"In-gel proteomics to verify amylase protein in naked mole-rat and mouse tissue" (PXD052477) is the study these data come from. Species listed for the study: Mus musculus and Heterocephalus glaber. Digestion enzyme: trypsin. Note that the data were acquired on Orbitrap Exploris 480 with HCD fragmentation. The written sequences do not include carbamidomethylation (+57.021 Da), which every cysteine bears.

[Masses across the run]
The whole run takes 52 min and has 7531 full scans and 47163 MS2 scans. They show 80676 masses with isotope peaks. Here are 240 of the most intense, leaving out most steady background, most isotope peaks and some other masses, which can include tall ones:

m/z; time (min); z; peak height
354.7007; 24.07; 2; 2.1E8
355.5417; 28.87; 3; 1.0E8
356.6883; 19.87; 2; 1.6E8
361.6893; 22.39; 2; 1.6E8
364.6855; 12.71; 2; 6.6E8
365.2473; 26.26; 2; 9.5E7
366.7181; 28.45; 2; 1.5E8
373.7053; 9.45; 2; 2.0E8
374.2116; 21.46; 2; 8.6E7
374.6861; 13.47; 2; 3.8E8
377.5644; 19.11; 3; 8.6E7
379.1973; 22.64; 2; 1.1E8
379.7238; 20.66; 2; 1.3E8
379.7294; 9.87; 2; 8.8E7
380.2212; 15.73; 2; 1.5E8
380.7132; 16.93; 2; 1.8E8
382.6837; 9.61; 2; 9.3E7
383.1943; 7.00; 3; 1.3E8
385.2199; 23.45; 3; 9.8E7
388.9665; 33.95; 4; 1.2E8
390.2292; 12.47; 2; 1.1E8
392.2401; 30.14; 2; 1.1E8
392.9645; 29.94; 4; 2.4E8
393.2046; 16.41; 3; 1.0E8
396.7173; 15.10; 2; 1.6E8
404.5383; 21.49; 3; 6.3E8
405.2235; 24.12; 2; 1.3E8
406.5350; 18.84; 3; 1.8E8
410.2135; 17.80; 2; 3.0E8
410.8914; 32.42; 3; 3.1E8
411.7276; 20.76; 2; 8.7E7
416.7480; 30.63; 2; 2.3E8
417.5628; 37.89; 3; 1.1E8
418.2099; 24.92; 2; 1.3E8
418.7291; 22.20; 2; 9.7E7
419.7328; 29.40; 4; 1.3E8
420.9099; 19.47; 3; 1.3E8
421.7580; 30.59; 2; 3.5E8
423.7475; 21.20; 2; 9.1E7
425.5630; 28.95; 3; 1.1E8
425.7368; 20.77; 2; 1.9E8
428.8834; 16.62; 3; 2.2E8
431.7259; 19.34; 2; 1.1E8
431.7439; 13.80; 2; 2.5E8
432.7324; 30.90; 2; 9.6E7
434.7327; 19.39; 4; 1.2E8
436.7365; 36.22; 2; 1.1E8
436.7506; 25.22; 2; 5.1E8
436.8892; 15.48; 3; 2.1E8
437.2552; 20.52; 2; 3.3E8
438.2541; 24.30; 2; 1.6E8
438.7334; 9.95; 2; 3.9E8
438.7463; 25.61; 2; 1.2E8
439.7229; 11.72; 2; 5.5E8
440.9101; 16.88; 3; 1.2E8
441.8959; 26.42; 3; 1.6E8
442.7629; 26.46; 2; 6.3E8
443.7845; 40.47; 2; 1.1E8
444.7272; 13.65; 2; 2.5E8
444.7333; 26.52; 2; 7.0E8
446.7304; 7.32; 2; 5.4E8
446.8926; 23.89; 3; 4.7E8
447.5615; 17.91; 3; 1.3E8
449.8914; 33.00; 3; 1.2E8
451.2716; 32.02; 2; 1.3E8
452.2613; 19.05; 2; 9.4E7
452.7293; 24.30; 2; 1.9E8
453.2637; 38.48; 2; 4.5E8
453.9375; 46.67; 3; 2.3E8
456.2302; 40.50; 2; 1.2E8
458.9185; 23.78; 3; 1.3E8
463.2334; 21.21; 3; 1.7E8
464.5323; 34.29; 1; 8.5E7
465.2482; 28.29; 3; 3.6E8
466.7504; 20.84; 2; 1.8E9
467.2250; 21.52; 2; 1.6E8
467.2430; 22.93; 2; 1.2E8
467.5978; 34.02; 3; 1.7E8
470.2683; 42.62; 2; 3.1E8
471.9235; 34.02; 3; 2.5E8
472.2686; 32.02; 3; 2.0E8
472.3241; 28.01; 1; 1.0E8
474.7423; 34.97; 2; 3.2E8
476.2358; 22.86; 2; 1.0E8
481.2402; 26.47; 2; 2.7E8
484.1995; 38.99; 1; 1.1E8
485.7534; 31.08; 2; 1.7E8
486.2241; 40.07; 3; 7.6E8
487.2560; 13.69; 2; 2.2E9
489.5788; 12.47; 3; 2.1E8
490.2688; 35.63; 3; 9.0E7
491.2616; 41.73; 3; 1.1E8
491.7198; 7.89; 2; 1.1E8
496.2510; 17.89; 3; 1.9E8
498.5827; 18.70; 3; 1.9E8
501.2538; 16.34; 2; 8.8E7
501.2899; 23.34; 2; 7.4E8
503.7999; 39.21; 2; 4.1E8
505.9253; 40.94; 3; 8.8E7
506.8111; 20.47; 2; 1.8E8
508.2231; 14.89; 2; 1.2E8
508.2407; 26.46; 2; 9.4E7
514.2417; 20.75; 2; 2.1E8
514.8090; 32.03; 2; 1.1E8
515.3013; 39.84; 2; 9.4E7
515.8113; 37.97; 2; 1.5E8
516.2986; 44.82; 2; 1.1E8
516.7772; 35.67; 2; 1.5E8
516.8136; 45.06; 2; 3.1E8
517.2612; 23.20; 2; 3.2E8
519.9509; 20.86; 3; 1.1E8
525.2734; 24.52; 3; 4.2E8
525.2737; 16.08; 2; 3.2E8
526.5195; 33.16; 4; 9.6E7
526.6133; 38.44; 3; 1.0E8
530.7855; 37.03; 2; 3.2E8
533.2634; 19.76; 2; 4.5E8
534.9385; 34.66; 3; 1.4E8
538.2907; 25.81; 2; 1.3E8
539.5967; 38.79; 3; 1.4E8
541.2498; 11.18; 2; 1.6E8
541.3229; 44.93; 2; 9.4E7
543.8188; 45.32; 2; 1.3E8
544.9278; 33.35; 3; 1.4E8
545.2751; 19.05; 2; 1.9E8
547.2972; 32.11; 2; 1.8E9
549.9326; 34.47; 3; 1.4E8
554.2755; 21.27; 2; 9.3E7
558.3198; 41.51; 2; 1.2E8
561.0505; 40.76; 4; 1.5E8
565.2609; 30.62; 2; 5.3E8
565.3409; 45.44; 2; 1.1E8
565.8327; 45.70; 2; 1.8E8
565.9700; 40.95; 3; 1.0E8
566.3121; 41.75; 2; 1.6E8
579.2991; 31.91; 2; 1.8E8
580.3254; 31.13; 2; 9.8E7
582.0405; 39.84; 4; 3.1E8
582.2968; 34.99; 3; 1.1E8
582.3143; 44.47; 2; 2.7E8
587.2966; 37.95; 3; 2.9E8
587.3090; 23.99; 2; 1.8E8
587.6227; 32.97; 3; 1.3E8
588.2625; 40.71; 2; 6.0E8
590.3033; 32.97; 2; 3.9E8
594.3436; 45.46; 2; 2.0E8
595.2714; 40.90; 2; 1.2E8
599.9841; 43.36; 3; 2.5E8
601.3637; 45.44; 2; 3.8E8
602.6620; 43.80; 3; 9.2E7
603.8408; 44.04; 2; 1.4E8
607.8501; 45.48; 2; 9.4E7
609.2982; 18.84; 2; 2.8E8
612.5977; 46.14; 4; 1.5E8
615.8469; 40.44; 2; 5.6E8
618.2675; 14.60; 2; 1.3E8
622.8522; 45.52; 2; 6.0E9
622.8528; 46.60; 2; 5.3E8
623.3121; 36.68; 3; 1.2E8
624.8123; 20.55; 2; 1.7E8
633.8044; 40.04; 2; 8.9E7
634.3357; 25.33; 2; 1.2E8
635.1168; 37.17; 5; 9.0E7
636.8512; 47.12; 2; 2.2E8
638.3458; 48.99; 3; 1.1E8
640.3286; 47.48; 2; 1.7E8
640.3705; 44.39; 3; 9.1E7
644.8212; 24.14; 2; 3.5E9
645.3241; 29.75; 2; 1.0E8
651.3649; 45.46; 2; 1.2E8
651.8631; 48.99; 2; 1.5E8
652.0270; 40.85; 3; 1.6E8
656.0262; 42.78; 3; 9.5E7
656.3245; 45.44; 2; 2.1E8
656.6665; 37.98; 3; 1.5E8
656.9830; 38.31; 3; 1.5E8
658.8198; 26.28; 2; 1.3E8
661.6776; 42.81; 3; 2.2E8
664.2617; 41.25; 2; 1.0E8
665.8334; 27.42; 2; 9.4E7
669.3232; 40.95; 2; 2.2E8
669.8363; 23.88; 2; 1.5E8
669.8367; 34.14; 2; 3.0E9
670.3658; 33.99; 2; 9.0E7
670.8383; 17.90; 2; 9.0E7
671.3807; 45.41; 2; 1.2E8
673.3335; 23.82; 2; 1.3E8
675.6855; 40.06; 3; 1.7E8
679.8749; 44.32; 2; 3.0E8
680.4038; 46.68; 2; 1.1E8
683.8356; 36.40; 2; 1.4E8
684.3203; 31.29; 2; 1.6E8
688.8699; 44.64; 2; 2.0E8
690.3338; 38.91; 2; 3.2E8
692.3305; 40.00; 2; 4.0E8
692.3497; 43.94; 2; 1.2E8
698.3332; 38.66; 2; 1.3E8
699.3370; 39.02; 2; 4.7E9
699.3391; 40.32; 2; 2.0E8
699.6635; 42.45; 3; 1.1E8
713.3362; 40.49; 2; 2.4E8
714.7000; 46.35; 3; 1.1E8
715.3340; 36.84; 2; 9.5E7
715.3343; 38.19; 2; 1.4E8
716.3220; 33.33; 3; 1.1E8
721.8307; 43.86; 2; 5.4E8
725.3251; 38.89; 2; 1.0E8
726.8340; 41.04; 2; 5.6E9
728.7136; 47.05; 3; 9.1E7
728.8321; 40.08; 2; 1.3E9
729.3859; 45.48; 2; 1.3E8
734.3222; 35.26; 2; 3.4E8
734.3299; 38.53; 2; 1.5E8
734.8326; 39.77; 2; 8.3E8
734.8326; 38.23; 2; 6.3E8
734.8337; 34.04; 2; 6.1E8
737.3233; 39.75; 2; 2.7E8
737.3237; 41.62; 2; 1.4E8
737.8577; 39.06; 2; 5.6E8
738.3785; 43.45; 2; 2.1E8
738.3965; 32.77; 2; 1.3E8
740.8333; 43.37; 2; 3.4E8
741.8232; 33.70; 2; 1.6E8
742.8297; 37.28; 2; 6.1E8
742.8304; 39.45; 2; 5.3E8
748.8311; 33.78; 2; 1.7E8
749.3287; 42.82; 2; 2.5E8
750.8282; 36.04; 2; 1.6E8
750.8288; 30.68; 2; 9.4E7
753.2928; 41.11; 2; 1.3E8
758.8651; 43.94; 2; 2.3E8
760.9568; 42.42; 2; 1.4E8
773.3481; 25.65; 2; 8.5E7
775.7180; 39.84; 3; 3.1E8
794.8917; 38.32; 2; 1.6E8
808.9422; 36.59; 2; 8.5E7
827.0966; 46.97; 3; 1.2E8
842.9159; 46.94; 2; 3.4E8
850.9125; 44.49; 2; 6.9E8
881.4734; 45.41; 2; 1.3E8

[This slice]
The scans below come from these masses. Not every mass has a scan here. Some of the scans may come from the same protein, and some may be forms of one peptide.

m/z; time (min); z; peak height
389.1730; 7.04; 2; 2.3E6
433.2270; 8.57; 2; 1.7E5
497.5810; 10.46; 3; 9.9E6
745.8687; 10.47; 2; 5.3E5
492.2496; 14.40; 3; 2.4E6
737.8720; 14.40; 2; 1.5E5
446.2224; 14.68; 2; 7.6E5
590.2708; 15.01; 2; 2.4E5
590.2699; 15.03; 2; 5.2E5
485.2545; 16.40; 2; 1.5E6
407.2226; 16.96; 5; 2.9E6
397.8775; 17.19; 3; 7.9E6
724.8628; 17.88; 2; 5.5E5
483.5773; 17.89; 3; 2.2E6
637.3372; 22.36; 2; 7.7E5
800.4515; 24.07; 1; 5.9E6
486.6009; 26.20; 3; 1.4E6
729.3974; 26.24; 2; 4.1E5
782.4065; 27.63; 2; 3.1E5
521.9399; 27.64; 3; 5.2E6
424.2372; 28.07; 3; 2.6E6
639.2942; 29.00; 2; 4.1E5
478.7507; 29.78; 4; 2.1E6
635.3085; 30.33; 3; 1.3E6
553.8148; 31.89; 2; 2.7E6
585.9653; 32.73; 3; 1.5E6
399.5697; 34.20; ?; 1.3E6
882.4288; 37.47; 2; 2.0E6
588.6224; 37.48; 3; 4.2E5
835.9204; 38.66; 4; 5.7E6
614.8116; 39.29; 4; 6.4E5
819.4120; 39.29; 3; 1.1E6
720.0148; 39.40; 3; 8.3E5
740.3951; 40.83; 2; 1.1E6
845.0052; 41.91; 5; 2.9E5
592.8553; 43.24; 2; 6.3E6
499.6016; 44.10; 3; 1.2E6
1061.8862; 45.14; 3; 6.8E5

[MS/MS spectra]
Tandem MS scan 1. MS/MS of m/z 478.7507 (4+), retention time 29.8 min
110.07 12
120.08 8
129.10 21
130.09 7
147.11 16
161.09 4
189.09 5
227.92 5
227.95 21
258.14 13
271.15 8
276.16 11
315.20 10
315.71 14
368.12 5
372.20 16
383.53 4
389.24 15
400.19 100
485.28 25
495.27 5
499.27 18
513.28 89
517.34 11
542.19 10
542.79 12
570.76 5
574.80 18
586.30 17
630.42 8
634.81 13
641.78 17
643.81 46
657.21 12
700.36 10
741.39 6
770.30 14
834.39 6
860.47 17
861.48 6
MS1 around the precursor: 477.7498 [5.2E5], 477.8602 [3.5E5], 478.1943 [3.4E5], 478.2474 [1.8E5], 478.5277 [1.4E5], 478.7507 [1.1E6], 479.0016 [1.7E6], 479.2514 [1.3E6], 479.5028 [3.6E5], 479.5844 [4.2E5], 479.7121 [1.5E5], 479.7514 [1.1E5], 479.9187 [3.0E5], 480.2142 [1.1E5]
Fragment ions: 110.07 (imm(H)); 129.10 (y1-H2O); 130.09 (y1-NH3); 147.11 (y1); 258.14 (y2-H2O); 271.15 (b3); 276.16 (y2); 315.71 (y5(2+)); 368.12 (internal-HDD); 372.20 (a4); 389.24 (y3); 400.19 (b4); 485.28 (a5); 495.27 (b5-H2O); 499.27 (y8(2+)); 513.28 (b5); 517.34 (y4); 542.79 (y9(2+)); 586.30 (y10(2+)); 630.42 (y5); 634.81 (y11-H2O(2+)); 641.78 (b12(2+)); 643.81 (y11(2+)); 700.36 (y12(2+)); 741.39 (b7); 860.47 (y7)
Candidates: {"RGGELLDSSHDDIKLEK": 0.99}
Protein: ATP-dependent clpX-like chaperone, mitochondrial (Clpx, A0AAX6RBE4, Heterocephalus glaber)

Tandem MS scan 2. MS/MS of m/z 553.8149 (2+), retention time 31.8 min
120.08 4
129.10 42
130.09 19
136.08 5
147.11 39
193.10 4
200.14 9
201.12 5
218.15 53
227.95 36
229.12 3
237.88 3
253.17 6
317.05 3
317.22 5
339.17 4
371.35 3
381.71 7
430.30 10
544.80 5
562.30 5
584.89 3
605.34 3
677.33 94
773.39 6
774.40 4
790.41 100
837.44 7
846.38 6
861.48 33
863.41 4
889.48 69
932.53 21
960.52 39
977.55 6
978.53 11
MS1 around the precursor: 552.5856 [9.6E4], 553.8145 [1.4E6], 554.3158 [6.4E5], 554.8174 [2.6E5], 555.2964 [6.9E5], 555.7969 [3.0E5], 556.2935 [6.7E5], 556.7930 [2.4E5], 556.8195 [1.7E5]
Fragment ions: 129.10 (y1-H2O); 130.09 (y1-NH3); 136.08 (imm(Y)); 147.11 (y1); 200.14 (y2-H2O); 201.12 (y2-NH3); 218.15 (y2); 229.12 (internal-DL); 253.17 (b2-NH3); 317.22 (y3); 339.17 (b5(2+)); 430.30 (y4); 562.30 (b4); 677.33 (b5); 773.39 (b6-NH3); 790.41 (b6); 837.44 (y7); 861.48 (a7); 889.48 (b7); 932.53 (a8); 960.52 (b8)
Candidates: {"LRYEDLVAK": 0.99}
Protein: 15 kDa protein B-like (LOC101708924, A0AAX6NR33, Heterocephalus glaber)

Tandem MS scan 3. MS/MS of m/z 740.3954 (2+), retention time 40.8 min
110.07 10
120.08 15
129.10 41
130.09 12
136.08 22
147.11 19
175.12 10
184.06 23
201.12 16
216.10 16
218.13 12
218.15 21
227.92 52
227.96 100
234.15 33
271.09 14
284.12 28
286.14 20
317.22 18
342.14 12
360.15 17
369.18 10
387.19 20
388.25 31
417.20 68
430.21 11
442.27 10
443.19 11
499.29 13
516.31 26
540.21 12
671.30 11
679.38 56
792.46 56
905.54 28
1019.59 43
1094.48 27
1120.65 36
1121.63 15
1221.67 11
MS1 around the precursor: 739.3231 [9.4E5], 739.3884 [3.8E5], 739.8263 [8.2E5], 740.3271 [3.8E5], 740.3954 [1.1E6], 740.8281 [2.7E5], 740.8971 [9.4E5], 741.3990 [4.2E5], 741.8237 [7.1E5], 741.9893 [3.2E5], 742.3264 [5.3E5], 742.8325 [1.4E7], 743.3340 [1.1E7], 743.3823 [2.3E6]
Fragment ions: 129.10 (y1-H2O); 130.09 (y1-NH3); 136.08 (imm(Y)); 147.11 (y1); 201.12 (y2-NH3); 216.10 (internal-NT); 218.15 (y2); 317.22 (y3); 342.14 (b4-H2O); 360.15 (b4); 388.25 (y4); 443.19 (b5-H2O); 499.29 (y5-NH3); 516.31 (y5); 671.30 (b7-NH3); 679.38 (y6); 792.46 (y7); 905.54 (y8); 1019.59 (y9); 1120.65 (y10); 1221.67 (y11)
Candidates: {"GSNTTNLLYQAVAK": 0.99}
Protein: Cytochrome b-c1 complex subunit 2, mitochondrial (LOC101707508, G5BV89, Heterocephalus glaber)

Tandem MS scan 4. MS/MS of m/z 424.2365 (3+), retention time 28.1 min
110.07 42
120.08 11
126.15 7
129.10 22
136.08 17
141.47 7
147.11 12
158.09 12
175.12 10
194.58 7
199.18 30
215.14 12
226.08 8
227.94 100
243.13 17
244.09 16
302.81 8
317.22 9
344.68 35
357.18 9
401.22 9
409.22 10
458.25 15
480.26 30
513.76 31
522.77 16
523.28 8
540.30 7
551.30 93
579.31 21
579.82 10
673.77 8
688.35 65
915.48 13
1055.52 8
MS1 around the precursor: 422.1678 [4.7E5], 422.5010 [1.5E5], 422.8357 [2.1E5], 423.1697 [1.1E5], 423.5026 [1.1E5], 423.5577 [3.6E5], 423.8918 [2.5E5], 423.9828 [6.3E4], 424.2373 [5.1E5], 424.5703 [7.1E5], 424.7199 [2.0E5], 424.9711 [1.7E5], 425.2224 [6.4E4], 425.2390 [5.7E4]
Fragment ions: 110.07 (imm(H)); 136.08 (imm(Y)); 158.09 (y1-NH3); 175.12 (y1); 199.18 (a2); 215.14 (internal-IE-CO); 226.08 (internal-EN-H2O); 243.13 (internal-IE); 244.09 (internal-EN); 344.68 (y6(2+)); 357.18 (internal-IEN); 401.22 (y7(2+)); 409.22 (y3); 458.25 (y8(2+)); 480.26 (y4); 513.76 (y9-H2O(2+)); 522.77 (y9(2+)); 551.30 (y5); 579.31 (y10(2+)); 688.35 (y6); 915.48 (y8)
Candidates: {"IIENLHAAAYR": 0.99}
Protein: Cytochrome b-c1 complex subunit 2, mitochondrial (LOC101707508, G5BV89, Heterocephalus glaber)

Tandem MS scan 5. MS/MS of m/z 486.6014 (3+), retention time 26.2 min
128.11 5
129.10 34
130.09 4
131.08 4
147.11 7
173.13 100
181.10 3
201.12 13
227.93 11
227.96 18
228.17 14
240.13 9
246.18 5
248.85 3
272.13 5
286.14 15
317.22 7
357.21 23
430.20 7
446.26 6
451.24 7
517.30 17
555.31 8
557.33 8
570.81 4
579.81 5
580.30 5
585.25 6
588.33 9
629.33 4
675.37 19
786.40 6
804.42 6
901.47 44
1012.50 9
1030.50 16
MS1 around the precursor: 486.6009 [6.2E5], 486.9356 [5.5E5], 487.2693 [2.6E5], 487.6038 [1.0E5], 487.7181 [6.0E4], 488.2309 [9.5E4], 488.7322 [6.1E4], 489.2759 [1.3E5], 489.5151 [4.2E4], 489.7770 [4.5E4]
Fragment ions: 129.10 (y1-H2O); 130.09 (y1-NH3); 147.11 (y1); 173.13 (a2); 201.12 (b2); 228.17 (y2-H2O); 246.18 (y2); 272.13 (internal-AAE); 317.22 (y3); 357.21 (internal-VKE); 446.26 (y4); 451.24 (y9(2+)); 517.30 (y5); 557.33 (b5); 570.81 (y11-H2O(2+)); 579.81 (y11(2+)); 585.25 (internal-PESAAE); 588.33 (y6); 629.33 (y12(2+)); 675.37 (y7); 786.40 (y8-H2O); 804.42 (y8); 901.47 (y9); 1012.50 (y10-H2O); 1030.50 (y10)
Candidates: {"SIVKEPESAAEAVK": 0.99}
Protein: ATP-dependent clpX-like chaperone, mitochondrial (Clpx, A0AAX6RBE4, Heterocephalus glaber)

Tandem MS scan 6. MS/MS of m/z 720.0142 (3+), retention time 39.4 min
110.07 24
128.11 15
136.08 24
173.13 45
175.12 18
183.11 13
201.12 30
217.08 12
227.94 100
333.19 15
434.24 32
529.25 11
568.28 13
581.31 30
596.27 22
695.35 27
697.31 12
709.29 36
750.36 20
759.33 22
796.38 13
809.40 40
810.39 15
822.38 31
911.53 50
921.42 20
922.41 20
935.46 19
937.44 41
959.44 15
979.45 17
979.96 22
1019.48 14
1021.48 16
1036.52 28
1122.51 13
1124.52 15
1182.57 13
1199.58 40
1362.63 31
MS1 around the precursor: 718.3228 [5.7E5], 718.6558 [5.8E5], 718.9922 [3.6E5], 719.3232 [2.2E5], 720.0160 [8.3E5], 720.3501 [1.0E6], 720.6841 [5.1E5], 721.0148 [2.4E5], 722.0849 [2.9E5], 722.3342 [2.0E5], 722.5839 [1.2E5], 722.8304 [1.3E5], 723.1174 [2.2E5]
Fragment ions: 110.07 (imm(H)); 136.08 (imm(Y)); 173.13 (a2); 175.12 (y1); 183.11 (b2-H2O); 201.12 (b2); 217.08 (internal-SE); 333.19 (y3); 434.24 (y4); 581.31 (y5); 695.35 (y6); 750.36 (y12(2+)); 796.38 (b7); 809.40 (y7); 937.44 (y8); 959.44 (b8); 979.45 (y16(2+)); 1019.48 (y9-NH3); 1021.48 (y17-NH3(2+)); 1036.52 (y9); 1122.51 (b9); 1199.58 (y10); 1362.63 (y11)
Candidates: {"VTSEELHYYVQNNFTSAR": 0.99}
Protein: Cytochrome b-c1 complex subunit 2, mitochondrial (LOC101707508, G5BV89, Heterocephalus glaber)

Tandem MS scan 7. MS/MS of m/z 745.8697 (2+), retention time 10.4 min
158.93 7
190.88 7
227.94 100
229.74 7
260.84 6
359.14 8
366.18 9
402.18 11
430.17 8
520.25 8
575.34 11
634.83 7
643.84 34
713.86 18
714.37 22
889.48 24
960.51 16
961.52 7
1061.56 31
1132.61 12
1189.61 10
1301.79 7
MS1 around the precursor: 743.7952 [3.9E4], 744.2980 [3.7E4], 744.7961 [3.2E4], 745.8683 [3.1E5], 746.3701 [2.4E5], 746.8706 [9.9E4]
Fragment ions: 359.14 (b4); 430.17 (b5); 575.34 (y5); 634.83 (y14-H2O(2+)); 643.84 (y14(2+)); 889.48 (y9); 960.51 (y10); 1061.56 (y11); 1132.61 (y12); 1189.61 (y13)
Candidates: {"M(+15.99)GPGATAGGAEKSNVK": 0.90}
Protein: Ras-related protein Rab-1A (Rab1a, P62821, Mus musculus)

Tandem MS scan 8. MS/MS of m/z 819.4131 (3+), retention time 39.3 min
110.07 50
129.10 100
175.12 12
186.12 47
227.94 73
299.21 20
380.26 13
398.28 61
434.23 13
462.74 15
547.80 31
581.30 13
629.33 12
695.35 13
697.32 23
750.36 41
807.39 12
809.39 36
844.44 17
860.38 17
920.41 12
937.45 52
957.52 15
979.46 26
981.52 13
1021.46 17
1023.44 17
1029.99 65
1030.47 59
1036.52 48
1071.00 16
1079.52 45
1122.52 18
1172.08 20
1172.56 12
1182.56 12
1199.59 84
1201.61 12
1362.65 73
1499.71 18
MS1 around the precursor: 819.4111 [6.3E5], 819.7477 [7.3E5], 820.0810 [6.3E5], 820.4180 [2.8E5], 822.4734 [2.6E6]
Relative to scan 6, the neutral mass is about 298.20 Da heavier. Shared peaks include that scan's y6, y7, y8, y9, y10, y11, y12(2+) and y16(2+).
Fragment ions: 110.07 (imm(H)); 175.12 (y1); 186.12 (internal-GK); 299.21 (b3); 380.26 (b4-H2O); 398.28 (b4); 434.23 (y4); 547.80 (b10(2+)); 581.30 (y5); 629.33 (b11(2+)); 695.35 (y6); 750.36 (y12(2+)); 809.39 (y7); 844.44 (b8); 920.41 (y8-NH3); 937.45 (y8); 957.52 (b9); 979.46 (y16(2+)); 1021.46 (y17-NH3(2+)); 1029.99 (y17(2+)); 1036.52 (y9); 1071.00 (y18-NH3(2+)); 1079.52 (y18(2+)); 1172.08 (y20(2+)); 1182.56 (y10-NH3); 1199.59 (y10); 1362.65 (y11); 1499.71 (y12)
Candidates: {"IGKVTSEELHYYVQNNFTSAR": 0.99}
Protein: Cytochrome b-c1 complex subunit 2, mitochondrial (LOC101707508, G5BV89, Heterocephalus glaber)

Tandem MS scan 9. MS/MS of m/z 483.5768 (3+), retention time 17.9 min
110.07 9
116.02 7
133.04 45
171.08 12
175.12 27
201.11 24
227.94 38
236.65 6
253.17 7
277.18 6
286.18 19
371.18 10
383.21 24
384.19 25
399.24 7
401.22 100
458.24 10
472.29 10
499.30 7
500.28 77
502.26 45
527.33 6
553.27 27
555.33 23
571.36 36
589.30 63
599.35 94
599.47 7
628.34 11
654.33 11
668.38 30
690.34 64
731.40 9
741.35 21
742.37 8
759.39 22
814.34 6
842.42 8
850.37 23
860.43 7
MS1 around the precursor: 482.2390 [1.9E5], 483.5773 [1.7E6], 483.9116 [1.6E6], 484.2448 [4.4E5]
Fragment ions: 133.04 (imm(C(cam))); 175.12 (y1); 201.11 (y3(2+)); 253.17 (b2-NH3); 383.21 (y3-H2O); 384.19 (y3-NH3); 399.24 (b3); 401.22 (y3); 472.29 (a4); 500.28 (b4); 502.26 (y4); 571.36 (a5); 589.30 (y5); 599.35 (b5); 690.34 (y6); 759.39 (b6); 842.42 (b7-H2O); 850.37 (y7); 860.43 (b7)
Candidates: {"IRETVCTSTPER": 0.99}
Protein: 15 kDa protein B-like (LOC101708924, A0AAX6NR33, Heterocephalus glaber)

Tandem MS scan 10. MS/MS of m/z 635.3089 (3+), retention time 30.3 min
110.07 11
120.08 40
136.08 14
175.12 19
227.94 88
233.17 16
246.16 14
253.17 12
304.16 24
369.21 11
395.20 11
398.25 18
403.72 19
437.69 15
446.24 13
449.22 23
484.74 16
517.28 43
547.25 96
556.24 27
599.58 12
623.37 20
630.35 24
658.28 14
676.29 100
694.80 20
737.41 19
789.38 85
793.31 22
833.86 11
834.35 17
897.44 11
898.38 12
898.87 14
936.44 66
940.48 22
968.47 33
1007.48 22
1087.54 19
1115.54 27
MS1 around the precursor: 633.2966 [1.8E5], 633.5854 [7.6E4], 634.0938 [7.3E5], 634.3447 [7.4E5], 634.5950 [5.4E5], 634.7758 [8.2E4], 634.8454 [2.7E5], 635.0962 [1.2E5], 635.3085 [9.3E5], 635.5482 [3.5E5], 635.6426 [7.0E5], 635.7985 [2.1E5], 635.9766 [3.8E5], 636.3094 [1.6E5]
Fragment ions: 120.08 (imm(F)); 175.12 (y1); 253.17 (b2-NH3); 304.16 (y2); 369.21 (b6(2+)); 398.25 (b3); 449.22 (b7(2+)); 484.74 (b8(2+)); 547.25 (y5); 623.37 (b5); 658.28 (y6-H2O); 676.29 (y6); 737.41 (b6); 789.38 (y7); 897.44 (b7); 936.44 (y8); 940.48 (a8); 968.47 (b8); 1007.48 (y9); 1087.54 (a9); 1115.54 (b9)
Candidates: {"LRQPQNCAFLEGGEER": 0.99}
Protein: 15 kDa protein B-like (LOC101708924, A0AAX6NR33, Heterocephalus glaber)

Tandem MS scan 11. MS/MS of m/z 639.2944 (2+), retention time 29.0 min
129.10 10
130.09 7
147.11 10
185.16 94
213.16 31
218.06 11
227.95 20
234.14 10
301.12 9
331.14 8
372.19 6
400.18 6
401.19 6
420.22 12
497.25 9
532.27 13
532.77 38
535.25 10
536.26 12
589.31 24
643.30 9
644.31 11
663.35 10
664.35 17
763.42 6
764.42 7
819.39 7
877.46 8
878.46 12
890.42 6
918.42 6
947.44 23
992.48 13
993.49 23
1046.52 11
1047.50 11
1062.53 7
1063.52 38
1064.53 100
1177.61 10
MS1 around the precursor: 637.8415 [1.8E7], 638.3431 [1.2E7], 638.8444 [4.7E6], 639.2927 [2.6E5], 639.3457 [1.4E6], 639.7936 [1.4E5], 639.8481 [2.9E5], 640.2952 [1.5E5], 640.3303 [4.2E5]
Fragment ions: 218.06 (b2); 331.14 (b3); 401.19 (y7-H2O(2+)); 819.39 (y7); 890.42 (y8); 947.44 (y9)
Candidates: {"CGLGADEDLTAR": 0.90}
Protein: Protein PAXX isoform X1 (CUNH9orf142, A0AAX6QY35, Heterocephalus glaber)

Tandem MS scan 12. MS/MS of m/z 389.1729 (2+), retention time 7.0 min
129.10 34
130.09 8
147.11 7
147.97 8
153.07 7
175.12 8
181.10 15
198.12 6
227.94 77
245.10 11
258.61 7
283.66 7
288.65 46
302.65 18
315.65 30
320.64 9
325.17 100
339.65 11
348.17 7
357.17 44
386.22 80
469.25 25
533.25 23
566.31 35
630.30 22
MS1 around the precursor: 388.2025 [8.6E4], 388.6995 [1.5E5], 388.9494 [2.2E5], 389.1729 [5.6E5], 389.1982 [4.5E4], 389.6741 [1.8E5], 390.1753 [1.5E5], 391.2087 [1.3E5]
Fragment ions: -
Candidates: none found

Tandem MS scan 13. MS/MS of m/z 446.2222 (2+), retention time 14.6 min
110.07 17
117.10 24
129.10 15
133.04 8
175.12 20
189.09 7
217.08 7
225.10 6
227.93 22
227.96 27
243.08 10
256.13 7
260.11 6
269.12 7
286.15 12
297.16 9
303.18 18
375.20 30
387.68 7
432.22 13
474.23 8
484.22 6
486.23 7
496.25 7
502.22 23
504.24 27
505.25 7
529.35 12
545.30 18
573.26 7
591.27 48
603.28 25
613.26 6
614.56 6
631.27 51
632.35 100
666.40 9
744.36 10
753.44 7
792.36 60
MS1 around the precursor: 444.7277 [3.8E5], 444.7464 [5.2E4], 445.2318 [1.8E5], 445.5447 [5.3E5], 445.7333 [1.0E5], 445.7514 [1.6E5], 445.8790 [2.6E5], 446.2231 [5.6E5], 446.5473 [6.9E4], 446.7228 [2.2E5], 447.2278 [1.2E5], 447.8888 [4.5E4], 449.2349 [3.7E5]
Fragment ions: 133.04 (imm(C(cam))); 175.12 (y1); 260.11 (b2); 286.15 (y2-NH3); 303.18 (y2); 387.68 (y6-H2O(2+)); 432.22 (y3); 545.30 (y4); 632.35 (y5); 792.36 (y6)
Candidates: {"VCSLEQR": 0.99}
Protein: Protein PAXX isoform X1 (CUNH9orf142, A0AAX6QY35, Heterocephalus glaber)
Further peaks fit a co-eluting peptide: ERSEELSEAER/3 at m/z 445.54, with 375.20 (y3); 504.24 (y4); 591.27 (y5); 631.27 (b5); 744.36 (b6)

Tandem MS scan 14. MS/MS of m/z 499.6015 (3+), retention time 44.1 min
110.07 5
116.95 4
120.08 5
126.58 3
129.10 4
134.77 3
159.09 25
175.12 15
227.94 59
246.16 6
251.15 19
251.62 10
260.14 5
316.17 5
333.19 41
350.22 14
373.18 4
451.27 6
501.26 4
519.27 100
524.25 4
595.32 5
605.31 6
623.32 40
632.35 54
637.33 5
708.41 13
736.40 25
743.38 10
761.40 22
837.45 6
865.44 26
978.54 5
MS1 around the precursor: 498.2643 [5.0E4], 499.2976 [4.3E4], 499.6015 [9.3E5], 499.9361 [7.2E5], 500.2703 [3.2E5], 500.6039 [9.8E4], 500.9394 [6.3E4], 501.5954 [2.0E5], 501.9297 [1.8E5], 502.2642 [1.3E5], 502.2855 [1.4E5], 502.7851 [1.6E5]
Fragment ions: 110.07 (imm(H)); 159.09 (imm(W)); 175.12 (y1); 246.16 (y2); 251.15 (b2); 251.62 (y4-NH3(2+)); 260.14 (y4(2+)); 316.17 (y3-NH3); 333.19 (y3); 350.22 (b3); 451.27 (b4); 501.26 (y4-H2O); 519.27 (y4); 595.32 (a6); 605.31 (b6-H2O); 623.32 (b6); 632.35 (y5); 708.41 (a7); 736.40 (b7); 743.38 (y6-H2O); 761.40 (y6); 865.44 (b8)
Candidates: {"LHVTDGLELWSAR": 0.99}
Protein: Protein PAXX isoform X1 (CUNH9orf142, A0AAX6QY35, Heterocephalus glaber)

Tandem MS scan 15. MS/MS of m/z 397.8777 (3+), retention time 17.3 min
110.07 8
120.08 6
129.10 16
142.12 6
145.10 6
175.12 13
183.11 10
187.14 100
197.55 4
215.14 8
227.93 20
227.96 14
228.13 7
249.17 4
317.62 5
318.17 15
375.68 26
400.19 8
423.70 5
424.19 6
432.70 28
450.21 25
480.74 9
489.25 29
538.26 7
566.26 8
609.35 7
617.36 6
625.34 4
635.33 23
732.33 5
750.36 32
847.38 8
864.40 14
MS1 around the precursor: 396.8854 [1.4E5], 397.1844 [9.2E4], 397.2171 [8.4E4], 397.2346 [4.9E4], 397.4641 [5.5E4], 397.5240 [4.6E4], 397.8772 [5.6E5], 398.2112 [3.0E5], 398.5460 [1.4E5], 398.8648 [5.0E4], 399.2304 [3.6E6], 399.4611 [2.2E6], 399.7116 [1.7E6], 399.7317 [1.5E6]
Fragment ions: -
Candidates: unknown

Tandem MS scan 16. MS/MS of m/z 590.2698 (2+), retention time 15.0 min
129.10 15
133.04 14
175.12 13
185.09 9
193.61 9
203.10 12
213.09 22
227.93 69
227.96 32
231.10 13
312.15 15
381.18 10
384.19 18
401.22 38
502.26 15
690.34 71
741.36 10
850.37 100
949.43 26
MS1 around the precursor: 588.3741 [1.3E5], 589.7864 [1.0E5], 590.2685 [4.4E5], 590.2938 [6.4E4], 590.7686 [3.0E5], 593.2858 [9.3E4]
Compared with scan 9, the neutral mass is about 269.18 Da lighter. Shared peaks include that scan's y1, y3, y4, y6 and y7. Shifted by that mass: scan 9's b4 to 231.10 (b2 here).
Fragment ions: 133.04 (imm(C(cam))); 175.12 (y1); 203.10 (a2); 213.09 (b2-H2O); 231.10 (b2); 312.15 (b3-H2O); 384.19 (y3-NH3); 401.22 (y3); 502.26 (y4); 690.34 (y6); 850.37 (y7); 949.43 (y8)
Candidates: {"ETVCTSTPER": 0.99}
Protein: 15 kDa protein B-like (LOC101708924, A0AAX6NR33, Heterocephalus glaber)

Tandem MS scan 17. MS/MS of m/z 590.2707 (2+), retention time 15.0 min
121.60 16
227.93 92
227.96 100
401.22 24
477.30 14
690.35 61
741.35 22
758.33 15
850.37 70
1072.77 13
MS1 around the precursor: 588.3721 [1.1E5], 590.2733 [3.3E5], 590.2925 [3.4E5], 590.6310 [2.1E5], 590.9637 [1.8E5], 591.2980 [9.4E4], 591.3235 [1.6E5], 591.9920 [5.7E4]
The same precursor as scan 16 and at about the same time. Shared peaks include scan 16's y3, y6 and y7.
Fragment ions: 401.22 (y3); 690.35 (y6); 850.37 (y7)
Candidates: {"ETVCTSTPER": 0.90}
Protein: 15 kDa protein B-like (LOC101708924, A0AAX6NR33, Heterocephalus glaber)

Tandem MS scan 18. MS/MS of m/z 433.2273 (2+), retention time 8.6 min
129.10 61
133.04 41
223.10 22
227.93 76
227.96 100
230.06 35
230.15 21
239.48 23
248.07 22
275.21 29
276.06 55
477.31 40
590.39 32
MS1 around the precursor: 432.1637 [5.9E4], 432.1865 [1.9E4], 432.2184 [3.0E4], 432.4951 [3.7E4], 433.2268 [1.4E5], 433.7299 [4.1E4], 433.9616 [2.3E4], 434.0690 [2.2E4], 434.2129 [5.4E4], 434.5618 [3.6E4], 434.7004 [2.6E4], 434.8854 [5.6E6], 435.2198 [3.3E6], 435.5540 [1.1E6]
Fragment ions: 129.10 (y1-H2O); 133.04 (a1); 230.15 (y4-H2O(2+)); 248.07 (a2); 275.21 (y2); 276.06 (b2); 477.31 (y4); 590.39 (y5)
Candidates: {"CDLTTKK": 0.98}
Protein: Ras-related protein Rab-1A (Rab1a, P62821, Mus musculus)

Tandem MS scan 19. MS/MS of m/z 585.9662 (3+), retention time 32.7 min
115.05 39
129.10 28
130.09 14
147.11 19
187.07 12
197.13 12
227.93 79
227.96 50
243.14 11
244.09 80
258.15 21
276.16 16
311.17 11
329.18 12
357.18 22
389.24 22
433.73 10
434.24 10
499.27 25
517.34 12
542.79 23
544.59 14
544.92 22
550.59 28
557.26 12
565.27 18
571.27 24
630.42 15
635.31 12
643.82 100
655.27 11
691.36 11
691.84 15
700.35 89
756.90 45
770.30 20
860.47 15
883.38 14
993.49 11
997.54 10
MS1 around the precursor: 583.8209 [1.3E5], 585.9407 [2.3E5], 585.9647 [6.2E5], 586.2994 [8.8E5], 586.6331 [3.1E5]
Relative to scan 1, this peptide measures about 156.10 Da lighter. Recurring here: that scan's y3, y4, y5, y7, y8(2+), y9(2+), y11(2+) and y12(2+). Moved by the same mass: that scan's b4 to 244.09 (b3 here), b5 to 357.18 (b4 here).
Fragment ions: 115.05 (b2); 129.10 (y1-H2O); 130.09 (y1-NH3); 147.11 (y1); 187.07 (internal-GE); 243.14 (internal-EL); 244.09 (b3); 258.15 (y2-H2O); 276.16 (y2); 329.18 (a4); 357.18 (b4); 389.24 (y3); 499.27 (y8(2+)); 517.34 (y4); 542.79 (y9(2+)); 630.42 (y5); 635.31 (y11-NH3(2+)); 643.82 (y11(2+)); 691.36 (y12-H2O(2+)); 691.84 (y12-NH3(2+)); 700.35 (y12(2+)); 756.90 (y13(2+)); 860.47 (y7); 997.54 (y8)
Candidates: {"GGELLDSSHDDIKLEK": 0.99}
Protein: ATP-dependent clpX-like chaperone, mitochondrial (Clpx, A0AAX6RBE4, Heterocephalus glaber)

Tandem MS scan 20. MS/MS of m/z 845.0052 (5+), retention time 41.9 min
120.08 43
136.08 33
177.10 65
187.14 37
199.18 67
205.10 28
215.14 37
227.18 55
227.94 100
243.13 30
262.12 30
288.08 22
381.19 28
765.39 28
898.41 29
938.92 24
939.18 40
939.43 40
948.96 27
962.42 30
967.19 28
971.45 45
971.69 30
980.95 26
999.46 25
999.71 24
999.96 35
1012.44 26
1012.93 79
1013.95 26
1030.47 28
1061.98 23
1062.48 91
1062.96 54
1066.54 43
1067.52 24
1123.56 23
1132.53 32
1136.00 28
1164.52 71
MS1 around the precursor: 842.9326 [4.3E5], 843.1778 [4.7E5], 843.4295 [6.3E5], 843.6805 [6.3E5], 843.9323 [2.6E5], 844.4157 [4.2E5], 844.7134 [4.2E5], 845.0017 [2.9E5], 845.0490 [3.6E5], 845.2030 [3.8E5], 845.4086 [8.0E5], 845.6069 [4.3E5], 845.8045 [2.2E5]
Fragment ions: -
Candidates: none found

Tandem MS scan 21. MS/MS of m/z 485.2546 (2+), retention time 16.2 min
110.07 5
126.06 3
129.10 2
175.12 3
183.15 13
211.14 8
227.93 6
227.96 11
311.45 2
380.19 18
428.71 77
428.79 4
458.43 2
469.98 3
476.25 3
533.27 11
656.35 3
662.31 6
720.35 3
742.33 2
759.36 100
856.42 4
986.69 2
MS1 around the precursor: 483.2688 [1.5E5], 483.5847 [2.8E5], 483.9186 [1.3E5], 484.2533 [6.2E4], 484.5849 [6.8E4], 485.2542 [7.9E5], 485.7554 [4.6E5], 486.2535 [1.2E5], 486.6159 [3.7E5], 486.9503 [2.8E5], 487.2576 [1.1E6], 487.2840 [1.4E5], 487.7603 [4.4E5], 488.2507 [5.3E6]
Fragment ions: 175.12 (y1); 183.15 (a2); 211.14 (b2); 380.19 (y7(2+)); 428.71 (y8(2+)); 476.25 (y4); 533.27 (y5); 662.31 (y6); 742.33 (y7-NH3); 759.36 (y7); 856.42 (y8)
Candidates: {"LPPEGEATR": 0.99}
Protein: Protein PAXX isoform X1 (CUNH9orf142, A0AAX6QY35, Heterocephalus glaber)

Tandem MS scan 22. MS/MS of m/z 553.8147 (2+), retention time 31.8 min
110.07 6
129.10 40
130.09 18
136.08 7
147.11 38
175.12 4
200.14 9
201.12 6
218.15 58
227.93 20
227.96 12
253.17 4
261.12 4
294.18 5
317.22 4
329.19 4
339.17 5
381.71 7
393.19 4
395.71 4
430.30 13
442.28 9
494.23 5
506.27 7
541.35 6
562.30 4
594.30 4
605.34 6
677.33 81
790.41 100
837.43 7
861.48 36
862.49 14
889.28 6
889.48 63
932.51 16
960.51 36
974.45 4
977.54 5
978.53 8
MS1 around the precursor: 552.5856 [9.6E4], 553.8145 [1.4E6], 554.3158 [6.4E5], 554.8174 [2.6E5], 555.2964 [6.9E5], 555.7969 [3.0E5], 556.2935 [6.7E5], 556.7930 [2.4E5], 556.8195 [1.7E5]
Same precursor as scan 2 and at about the same time. Shared peaks include that scan's b6, b7, b8, y1, y2, y3, y4 and y7.
Fragment ions: 129.10 (y1-H2O); 130.09 (y1-NH3); 136.08 (imm(Y)); 147.11 (y1); 200.14 (y2-H2O); 201.12 (y2-NH3); 218.15 (y2); 253.17 (b2-NH3); 317.22 (y3); 339.17 (b5(2+)); 395.71 (b6(2+)); 430.30 (y4); 562.30 (b4); 677.33 (b5); 790.41 (b6); 837.43 (y7); 889.48 (b7); 960.51 (b8)
Candidates: {"LRYEDLVAK": 0.99}
Protein: 15 kDa protein B-like (LOC101708924, A0AAX6NR33, Heterocephalus glaber)

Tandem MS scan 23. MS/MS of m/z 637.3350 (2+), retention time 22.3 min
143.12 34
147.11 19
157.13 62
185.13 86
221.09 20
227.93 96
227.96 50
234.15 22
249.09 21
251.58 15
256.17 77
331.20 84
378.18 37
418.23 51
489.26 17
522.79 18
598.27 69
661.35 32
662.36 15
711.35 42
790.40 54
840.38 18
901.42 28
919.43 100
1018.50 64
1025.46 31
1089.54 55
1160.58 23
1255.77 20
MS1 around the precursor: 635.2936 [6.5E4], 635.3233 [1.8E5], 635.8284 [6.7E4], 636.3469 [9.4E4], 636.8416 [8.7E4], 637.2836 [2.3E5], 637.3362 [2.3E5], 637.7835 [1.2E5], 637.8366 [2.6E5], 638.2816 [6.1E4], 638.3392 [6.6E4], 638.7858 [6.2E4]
Fragment ions: 147.11 (y1); 157.13 (a2); 185.13 (b2); 234.15 (y2); 256.17 (b3); 331.20 (y3); 418.23 (y4); 489.26 (y5); 661.35 (y7); 790.40 (y8); 901.42 (y9-H2O); 919.43 (y9); 1018.50 (y10); 1089.54 (y11); 1160.58 (y12)
Candidates: {"LAAVEETAASPSK": 0.99}
Protein: Protein PAXX isoform X1 (CUNH9orf142, A0AAX6QY35, Heterocephalus glaber)

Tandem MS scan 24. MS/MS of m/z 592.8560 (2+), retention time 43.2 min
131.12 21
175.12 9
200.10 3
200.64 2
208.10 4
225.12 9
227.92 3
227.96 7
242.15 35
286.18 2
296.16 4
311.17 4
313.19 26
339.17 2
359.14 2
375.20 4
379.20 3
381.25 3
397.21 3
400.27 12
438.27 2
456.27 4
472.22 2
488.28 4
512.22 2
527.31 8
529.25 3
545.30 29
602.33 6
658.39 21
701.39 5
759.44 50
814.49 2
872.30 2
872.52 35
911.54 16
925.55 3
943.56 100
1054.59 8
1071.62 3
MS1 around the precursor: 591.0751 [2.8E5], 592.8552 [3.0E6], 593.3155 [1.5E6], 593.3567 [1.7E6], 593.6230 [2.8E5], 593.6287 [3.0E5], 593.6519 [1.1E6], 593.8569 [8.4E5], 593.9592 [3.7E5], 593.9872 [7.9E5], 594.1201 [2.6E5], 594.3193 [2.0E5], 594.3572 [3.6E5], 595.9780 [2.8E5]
Fragment ions: 175.12 (y1); 200.10 (internal-QA); 225.12 (b2-NH3); 242.15 (b2); 286.18 (internal-ALT); 296.16 (b3-NH3); 313.19 (b3); 375.20 (y3); 488.28 (y4); 527.31 (y10-H2O(2+)); 545.30 (y5); 658.39 (y6); 759.44 (y7); 872.52 (y8); 925.55 (y9-H2O); 943.56 (y9); 1054.59 (y10-NH3); 1071.62 (y10)
Candidates: {"LQALTLGLAER": 0.99}
Protein: Protein PAXX isoform X1 (CUNH9orf142, A0AAX6QY35, Heterocephalus glaber)

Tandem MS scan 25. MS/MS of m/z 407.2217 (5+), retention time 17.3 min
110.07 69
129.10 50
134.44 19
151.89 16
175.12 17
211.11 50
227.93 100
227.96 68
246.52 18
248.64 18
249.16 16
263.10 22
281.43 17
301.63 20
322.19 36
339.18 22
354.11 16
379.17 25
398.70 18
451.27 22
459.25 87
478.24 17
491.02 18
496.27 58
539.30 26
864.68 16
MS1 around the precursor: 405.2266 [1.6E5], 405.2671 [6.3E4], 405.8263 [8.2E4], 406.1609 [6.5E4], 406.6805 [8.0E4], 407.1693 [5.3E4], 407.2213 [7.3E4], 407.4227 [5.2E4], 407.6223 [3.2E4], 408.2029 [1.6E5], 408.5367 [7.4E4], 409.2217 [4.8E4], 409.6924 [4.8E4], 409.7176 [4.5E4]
Fragment ions: -
Candidates: none found

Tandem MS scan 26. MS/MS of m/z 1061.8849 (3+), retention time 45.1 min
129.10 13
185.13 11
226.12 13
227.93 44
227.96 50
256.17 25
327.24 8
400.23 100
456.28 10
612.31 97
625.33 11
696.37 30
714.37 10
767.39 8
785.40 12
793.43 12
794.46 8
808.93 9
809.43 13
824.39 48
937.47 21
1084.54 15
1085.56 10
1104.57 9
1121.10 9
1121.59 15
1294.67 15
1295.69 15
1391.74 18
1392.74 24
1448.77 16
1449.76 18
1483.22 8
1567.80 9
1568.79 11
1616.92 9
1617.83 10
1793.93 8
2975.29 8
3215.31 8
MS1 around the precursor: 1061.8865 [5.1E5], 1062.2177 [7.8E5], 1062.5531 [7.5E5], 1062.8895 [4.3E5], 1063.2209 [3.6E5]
Fragment ions: 185.13 (b2); 226.12 (internal-PQ); 256.17 (b3); 400.23 (y3); 612.31 (y5); 625.33 (internal-PSKSPQ); 696.37 (y12(2+)); 714.37 (b7); 767.39 (b8-H2O); 785.40 (b8); 808.93 (y15(2+)); 809.43 (y15(2+) 13C); 824.39 (y7); 937.47 (y8); 1084.54 (y9); 1294.67 (y11); 1295.69 (y11 13C); 1391.74 (y12); 1392.74 (y12 13C); 1448.77 (y13); 1449.76 (y13 13C); 1567.80 (b16)
Candidates: {"LAAVEETAASPSKSPQPAGPPLFLPDPDPQR": 0.90}
Protein: Protein PAXX isoform X1 (CUNH9orf142, A0AAX6QY35, Heterocephalus glaber)

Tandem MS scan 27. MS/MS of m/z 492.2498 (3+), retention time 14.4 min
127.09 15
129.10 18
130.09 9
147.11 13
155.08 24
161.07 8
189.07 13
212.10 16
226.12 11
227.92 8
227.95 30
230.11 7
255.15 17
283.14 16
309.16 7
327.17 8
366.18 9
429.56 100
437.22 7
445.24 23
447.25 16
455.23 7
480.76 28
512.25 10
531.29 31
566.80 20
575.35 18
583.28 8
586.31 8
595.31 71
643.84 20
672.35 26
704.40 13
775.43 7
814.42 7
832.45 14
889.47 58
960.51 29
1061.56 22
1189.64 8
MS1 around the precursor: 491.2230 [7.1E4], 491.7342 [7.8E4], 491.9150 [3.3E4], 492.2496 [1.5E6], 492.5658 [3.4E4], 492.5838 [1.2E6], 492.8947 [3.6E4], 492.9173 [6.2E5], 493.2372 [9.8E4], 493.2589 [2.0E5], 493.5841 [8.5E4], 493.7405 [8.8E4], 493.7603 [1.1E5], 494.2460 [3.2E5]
Relative to scan 7, the neutral mass is about 16.00 Da lighter. The peaks in common include scan 7's y5, y9, y10, y11 and y14(2+).
Fragment ions: 127.09 (internal-GP-CO); 129.10 (y1-H2O); 130.09 (y1-NH3); 147.11 (y1); 155.08 (internal-GP); 161.07 (a2); 189.07 (b2); 212.10 (internal-GPG); 226.12 (internal-PGA); 230.11 (internal-GAT); 283.14 (internal-GPGA); 327.17 (internal-PGAT); 429.56 (y14(3+)); 445.24 (y9(2+)); 447.25 (y4); 455.23 (internal-PGATAG); 480.76 (y10(2+)); 531.29 (y11(2+)); 566.80 (y12(2+)); 575.35 (y5); 586.31 (y13-H2O(2+)); 595.31 (y13(2+)); 643.84 (y14(2+)); 672.35 (y15(2+)); 704.40 (y6); 775.43 (y7); 832.45 (y8); 889.47 (y9); 960.51 (y10); 1061.56 (y11); 1189.64 (y13)
Candidates: {"MGPGATAGGAEKSNVK": 0.99}
Protein: Ras-related protein Rab-1A (Rab1a, P62821, Mus musculus)

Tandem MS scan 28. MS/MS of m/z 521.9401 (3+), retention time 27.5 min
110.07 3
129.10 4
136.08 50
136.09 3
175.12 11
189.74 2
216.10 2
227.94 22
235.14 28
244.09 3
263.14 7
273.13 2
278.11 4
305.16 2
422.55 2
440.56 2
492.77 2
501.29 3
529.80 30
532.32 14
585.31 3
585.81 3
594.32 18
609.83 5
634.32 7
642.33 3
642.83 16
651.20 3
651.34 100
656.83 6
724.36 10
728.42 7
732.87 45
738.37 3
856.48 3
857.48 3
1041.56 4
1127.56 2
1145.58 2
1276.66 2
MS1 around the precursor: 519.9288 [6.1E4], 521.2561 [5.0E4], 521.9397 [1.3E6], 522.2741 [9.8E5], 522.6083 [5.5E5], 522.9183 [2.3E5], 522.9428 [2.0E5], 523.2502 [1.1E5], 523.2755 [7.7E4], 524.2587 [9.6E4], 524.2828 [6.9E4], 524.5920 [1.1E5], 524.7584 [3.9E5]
Fragment ions: 136.08 (imm(Y)); 175.12 (y1); 216.10 (internal-NE-CO); 235.14 (a2); 244.09 (internal-NE); 263.14 (b2); 278.11 (internal-YN); 305.16 (y2-NH3); 492.77 (y8-NH3(2+)); 501.29 (y8(2+)); 529.80 (y9(2+)); 532.32 (y4); 585.31 (y10-H2O(2+)); 585.81 (y10-NH3(2+)); 594.32 (y10(2+)); 642.33 (y11-H2O(2+)); 642.83 (y11-NH3(2+)); 651.34 (y11(2+)); 724.36 (y12-NH3(2+)); 728.42 (y6-NH3); 732.87 (y12(2+)); 856.48 (y7-NH3); 857.48 (y7-NH3 13C); 1041.56 (y9-NH3)
Candidates: {"VYNEGQQGRPLFR": 0.99}
Protein: 15 kDa protein B-like (LOC101708924, A0AAX6NR33, Heterocephalus glaber)

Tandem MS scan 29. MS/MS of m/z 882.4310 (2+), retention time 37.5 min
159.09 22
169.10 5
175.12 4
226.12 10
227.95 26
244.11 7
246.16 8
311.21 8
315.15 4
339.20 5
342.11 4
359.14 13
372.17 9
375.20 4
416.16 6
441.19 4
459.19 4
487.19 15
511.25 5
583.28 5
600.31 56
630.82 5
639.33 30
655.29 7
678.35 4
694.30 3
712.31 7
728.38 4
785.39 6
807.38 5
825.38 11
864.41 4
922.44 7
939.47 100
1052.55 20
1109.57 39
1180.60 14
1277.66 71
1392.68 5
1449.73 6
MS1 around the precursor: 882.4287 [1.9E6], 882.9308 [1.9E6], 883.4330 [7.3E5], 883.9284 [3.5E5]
Fragment ions: 159.09 (imm(W)); 169.10 (internal-PA); 175.12 (y1); 226.12 (internal-QP); 244.11 (internal-GW); 246.16 (y2); 315.15 (b3); 339.20 (internal-PAGL); 359.14 (internal-WGD); 372.17 (b4); 375.20 (y3); 416.16 (internal-GWGD); 487.19 (b5); 583.28 (y5-NH3); 600.31 (y5); 630.82 (y13-NH3(2+)); 639.33 (y13(2+)); 655.29 (b7); 694.30 (b8-H2O); 712.31 (b8); 728.38 (y6); 785.39 (y7); 807.38 (b9-H2O); 825.38 (b9); 864.41 (b10-H2O); 922.44 (y9-NH3); 939.47 (y9); 1052.55 (y10); 1109.57 (y11); 1180.60 (y12); 1277.66 (y13); 1392.68 (y14); 1449.73 (y15)
Candidates: {"AGWGDPAGLGPGQPQEAR": 0.99}
Protein: Protein PAXX isoform X1 (CUNH9orf142, A0AAX6QY35, Heterocephalus glaber)

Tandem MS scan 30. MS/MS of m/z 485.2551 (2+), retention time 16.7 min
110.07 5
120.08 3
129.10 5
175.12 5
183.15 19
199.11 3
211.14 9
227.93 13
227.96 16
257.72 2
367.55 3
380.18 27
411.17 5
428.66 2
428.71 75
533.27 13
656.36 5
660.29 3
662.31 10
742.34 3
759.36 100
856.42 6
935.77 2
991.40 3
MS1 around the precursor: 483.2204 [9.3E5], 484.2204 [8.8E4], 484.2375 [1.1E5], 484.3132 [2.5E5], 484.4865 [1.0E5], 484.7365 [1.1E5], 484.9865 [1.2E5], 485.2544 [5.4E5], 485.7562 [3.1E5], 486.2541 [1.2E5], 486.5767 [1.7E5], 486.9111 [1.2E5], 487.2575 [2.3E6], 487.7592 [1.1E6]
The same precursor as scan 21 and at about the same time. The peaks in common include that scan's b2, y1, y5, y6, y7, y7(2+), y8 and y8(2+).
Fragment ions: 175.12 (y1); 183.15 (a2); 211.14 (b2); 380.18 (y7(2+)); 428.71 (y8(2+)); 533.27 (y5); 662.31 (y6); 742.34 (y7-NH3); 759.36 (y7); 856.42 (y8)
Candidates: {"LPPEGEATR": 0.99}
Protein: Protein PAXX isoform X1 (CUNH9orf142, A0AAX6QY35, Heterocephalus glaber)

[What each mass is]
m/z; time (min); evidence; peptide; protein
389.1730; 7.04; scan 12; no label; -
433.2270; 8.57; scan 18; CDLTTKK; Rab1a
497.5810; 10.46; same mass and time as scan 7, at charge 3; M(+15.99)GPGATAGGAEKSNVK; Rab1a
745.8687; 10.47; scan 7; M(+15.99)GPGATAGGAEKSNVK; Rab1a
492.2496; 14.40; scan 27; MGPGATAGGAEKSNVK; Rab1a
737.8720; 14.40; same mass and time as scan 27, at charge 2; MGPGATAGGAEKSNVK; Rab1a
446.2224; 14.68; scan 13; VCSLEQR; CUNH9orf142
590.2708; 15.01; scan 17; ETVCTSTPER; 15 kDa protein B-like (A0AAX6NR33)
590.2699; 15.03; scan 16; ETVCTSTPER; 15 kDa protein B-like (A0AAX6NR33)
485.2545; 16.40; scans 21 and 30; LPPEGEATR; CUNH9orf142
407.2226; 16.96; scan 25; no label; -
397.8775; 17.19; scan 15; no label; -
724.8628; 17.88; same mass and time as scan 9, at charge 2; IRETVCTSTPER; 15 kDa protein B-like (A0AAX6NR33)
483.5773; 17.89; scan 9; IRETVCTSTPER; 15 kDa protein B-like (A0AAX6NR33)
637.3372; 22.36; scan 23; LAAVEETAASPSK; CUNH9orf142
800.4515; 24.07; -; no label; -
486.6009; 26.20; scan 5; SIVKEPESAAEAVK; Clpx
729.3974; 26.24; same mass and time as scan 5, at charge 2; SIVKEPESAAEAVK; Clpx
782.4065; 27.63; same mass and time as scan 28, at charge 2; VYNEGQQGRPLFR; 15 kDa protein B-like (A0AAX6NR33)
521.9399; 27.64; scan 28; VYNEGQQGRPLFR; 15 kDa protein B-like (A0AAX6NR33)
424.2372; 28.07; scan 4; IIENLHAAAYR; Cytochrome b-c1 complex subunit 2, mitochondrial (G5BV89)
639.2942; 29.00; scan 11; CGLGADEDLTAR; CUNH9orf142
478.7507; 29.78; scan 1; RGGELLDSSHDDIKLEK; Clpx
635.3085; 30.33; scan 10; LRQPQNCAFLEGGEER; 15 kDa protein B-like (A0AAX6NR33)
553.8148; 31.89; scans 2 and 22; LRYEDLVAK; 15 kDa protein B-like (A0AAX6NR33)
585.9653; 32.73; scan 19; GGELLDSSHDDIKLEK; Clpx
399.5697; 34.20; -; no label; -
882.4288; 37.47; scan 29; AGWGDPAGLGPGQPQEAR; CUNH9orf142
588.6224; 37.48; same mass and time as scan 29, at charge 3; AGWGDPAGLGPGQPQEAR; CUNH9orf142
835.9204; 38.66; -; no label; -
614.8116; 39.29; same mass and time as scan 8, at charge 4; IGKVTSEELHYYVQNNFTSAR; Cytochrome b-c1 complex subunit 2, mitochondrial (G5BV89)
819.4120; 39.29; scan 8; IGKVTSEELHYYVQNNFTSAR; Cytochrome b-c1 complex subunit 2, mitochondrial (G5BV89)
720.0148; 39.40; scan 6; VTSEELHYYVQNNFTSAR; Cytochrome b-c1 complex subunit 2, mitochondrial (G5BV89)
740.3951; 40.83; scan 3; GSNTTNLLYQAVAK; Cytochrome b-c1 complex subunit 2, mitochondrial (G5BV89)
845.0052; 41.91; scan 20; no label; -
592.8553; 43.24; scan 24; LQALTLGLAER; CUNH9orf142
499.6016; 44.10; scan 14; LHVTDGLELWSAR; CUNH9orf142
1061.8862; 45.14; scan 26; LAAVEETAASPSKSPQPAGPPLFLPDPDPQR; CUNH9orf142

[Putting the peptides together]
- Scans 1, 5 and 19: 3 peptides of ATP-dependent clpX-like chaperone, mitochondrial (Clpx, A0AAX6RBE4, Heterocephalus glaber). These scans cover residues 145-158 and 269-285 of its 641 residues.
- Scans 2, 9, 10, 16, 17, 22 and 28: 5 peptides of 15 kDa protein B-like (LOC101708924, A0AAX6NR33, Heterocephalus glaber). These scans cover residues 26-34, 38-50 and 72-99 of its 195 residues.
- Scans 3, 4, 6 and 8: 4 peptides of Cytochrome b-c1 complex subunit 2, mitochondrial (LOC101707508, G5BV89, Heterocephalus glaber). These scans cover residues 173-183, 197-217 and 302-315 of its 453 residues.
- Scans 7, 18 and 27: 2 peptides of Ras-related protein Rab-1A (Rab1a, P62821, Mus musculus). These scans cover residues 126-132 and 176-191 of its 205 residues.
- Scans 11, 13, 14, 21, 23, 24, 26, 29 and 30: 8 peptides of Protein PAXX isoform X1 (CUNH9orf142, A0AAX6QY35, Heterocephalus glaber). These scans cover residues 39-60, 68-97 and 147-195 of its 450 residues.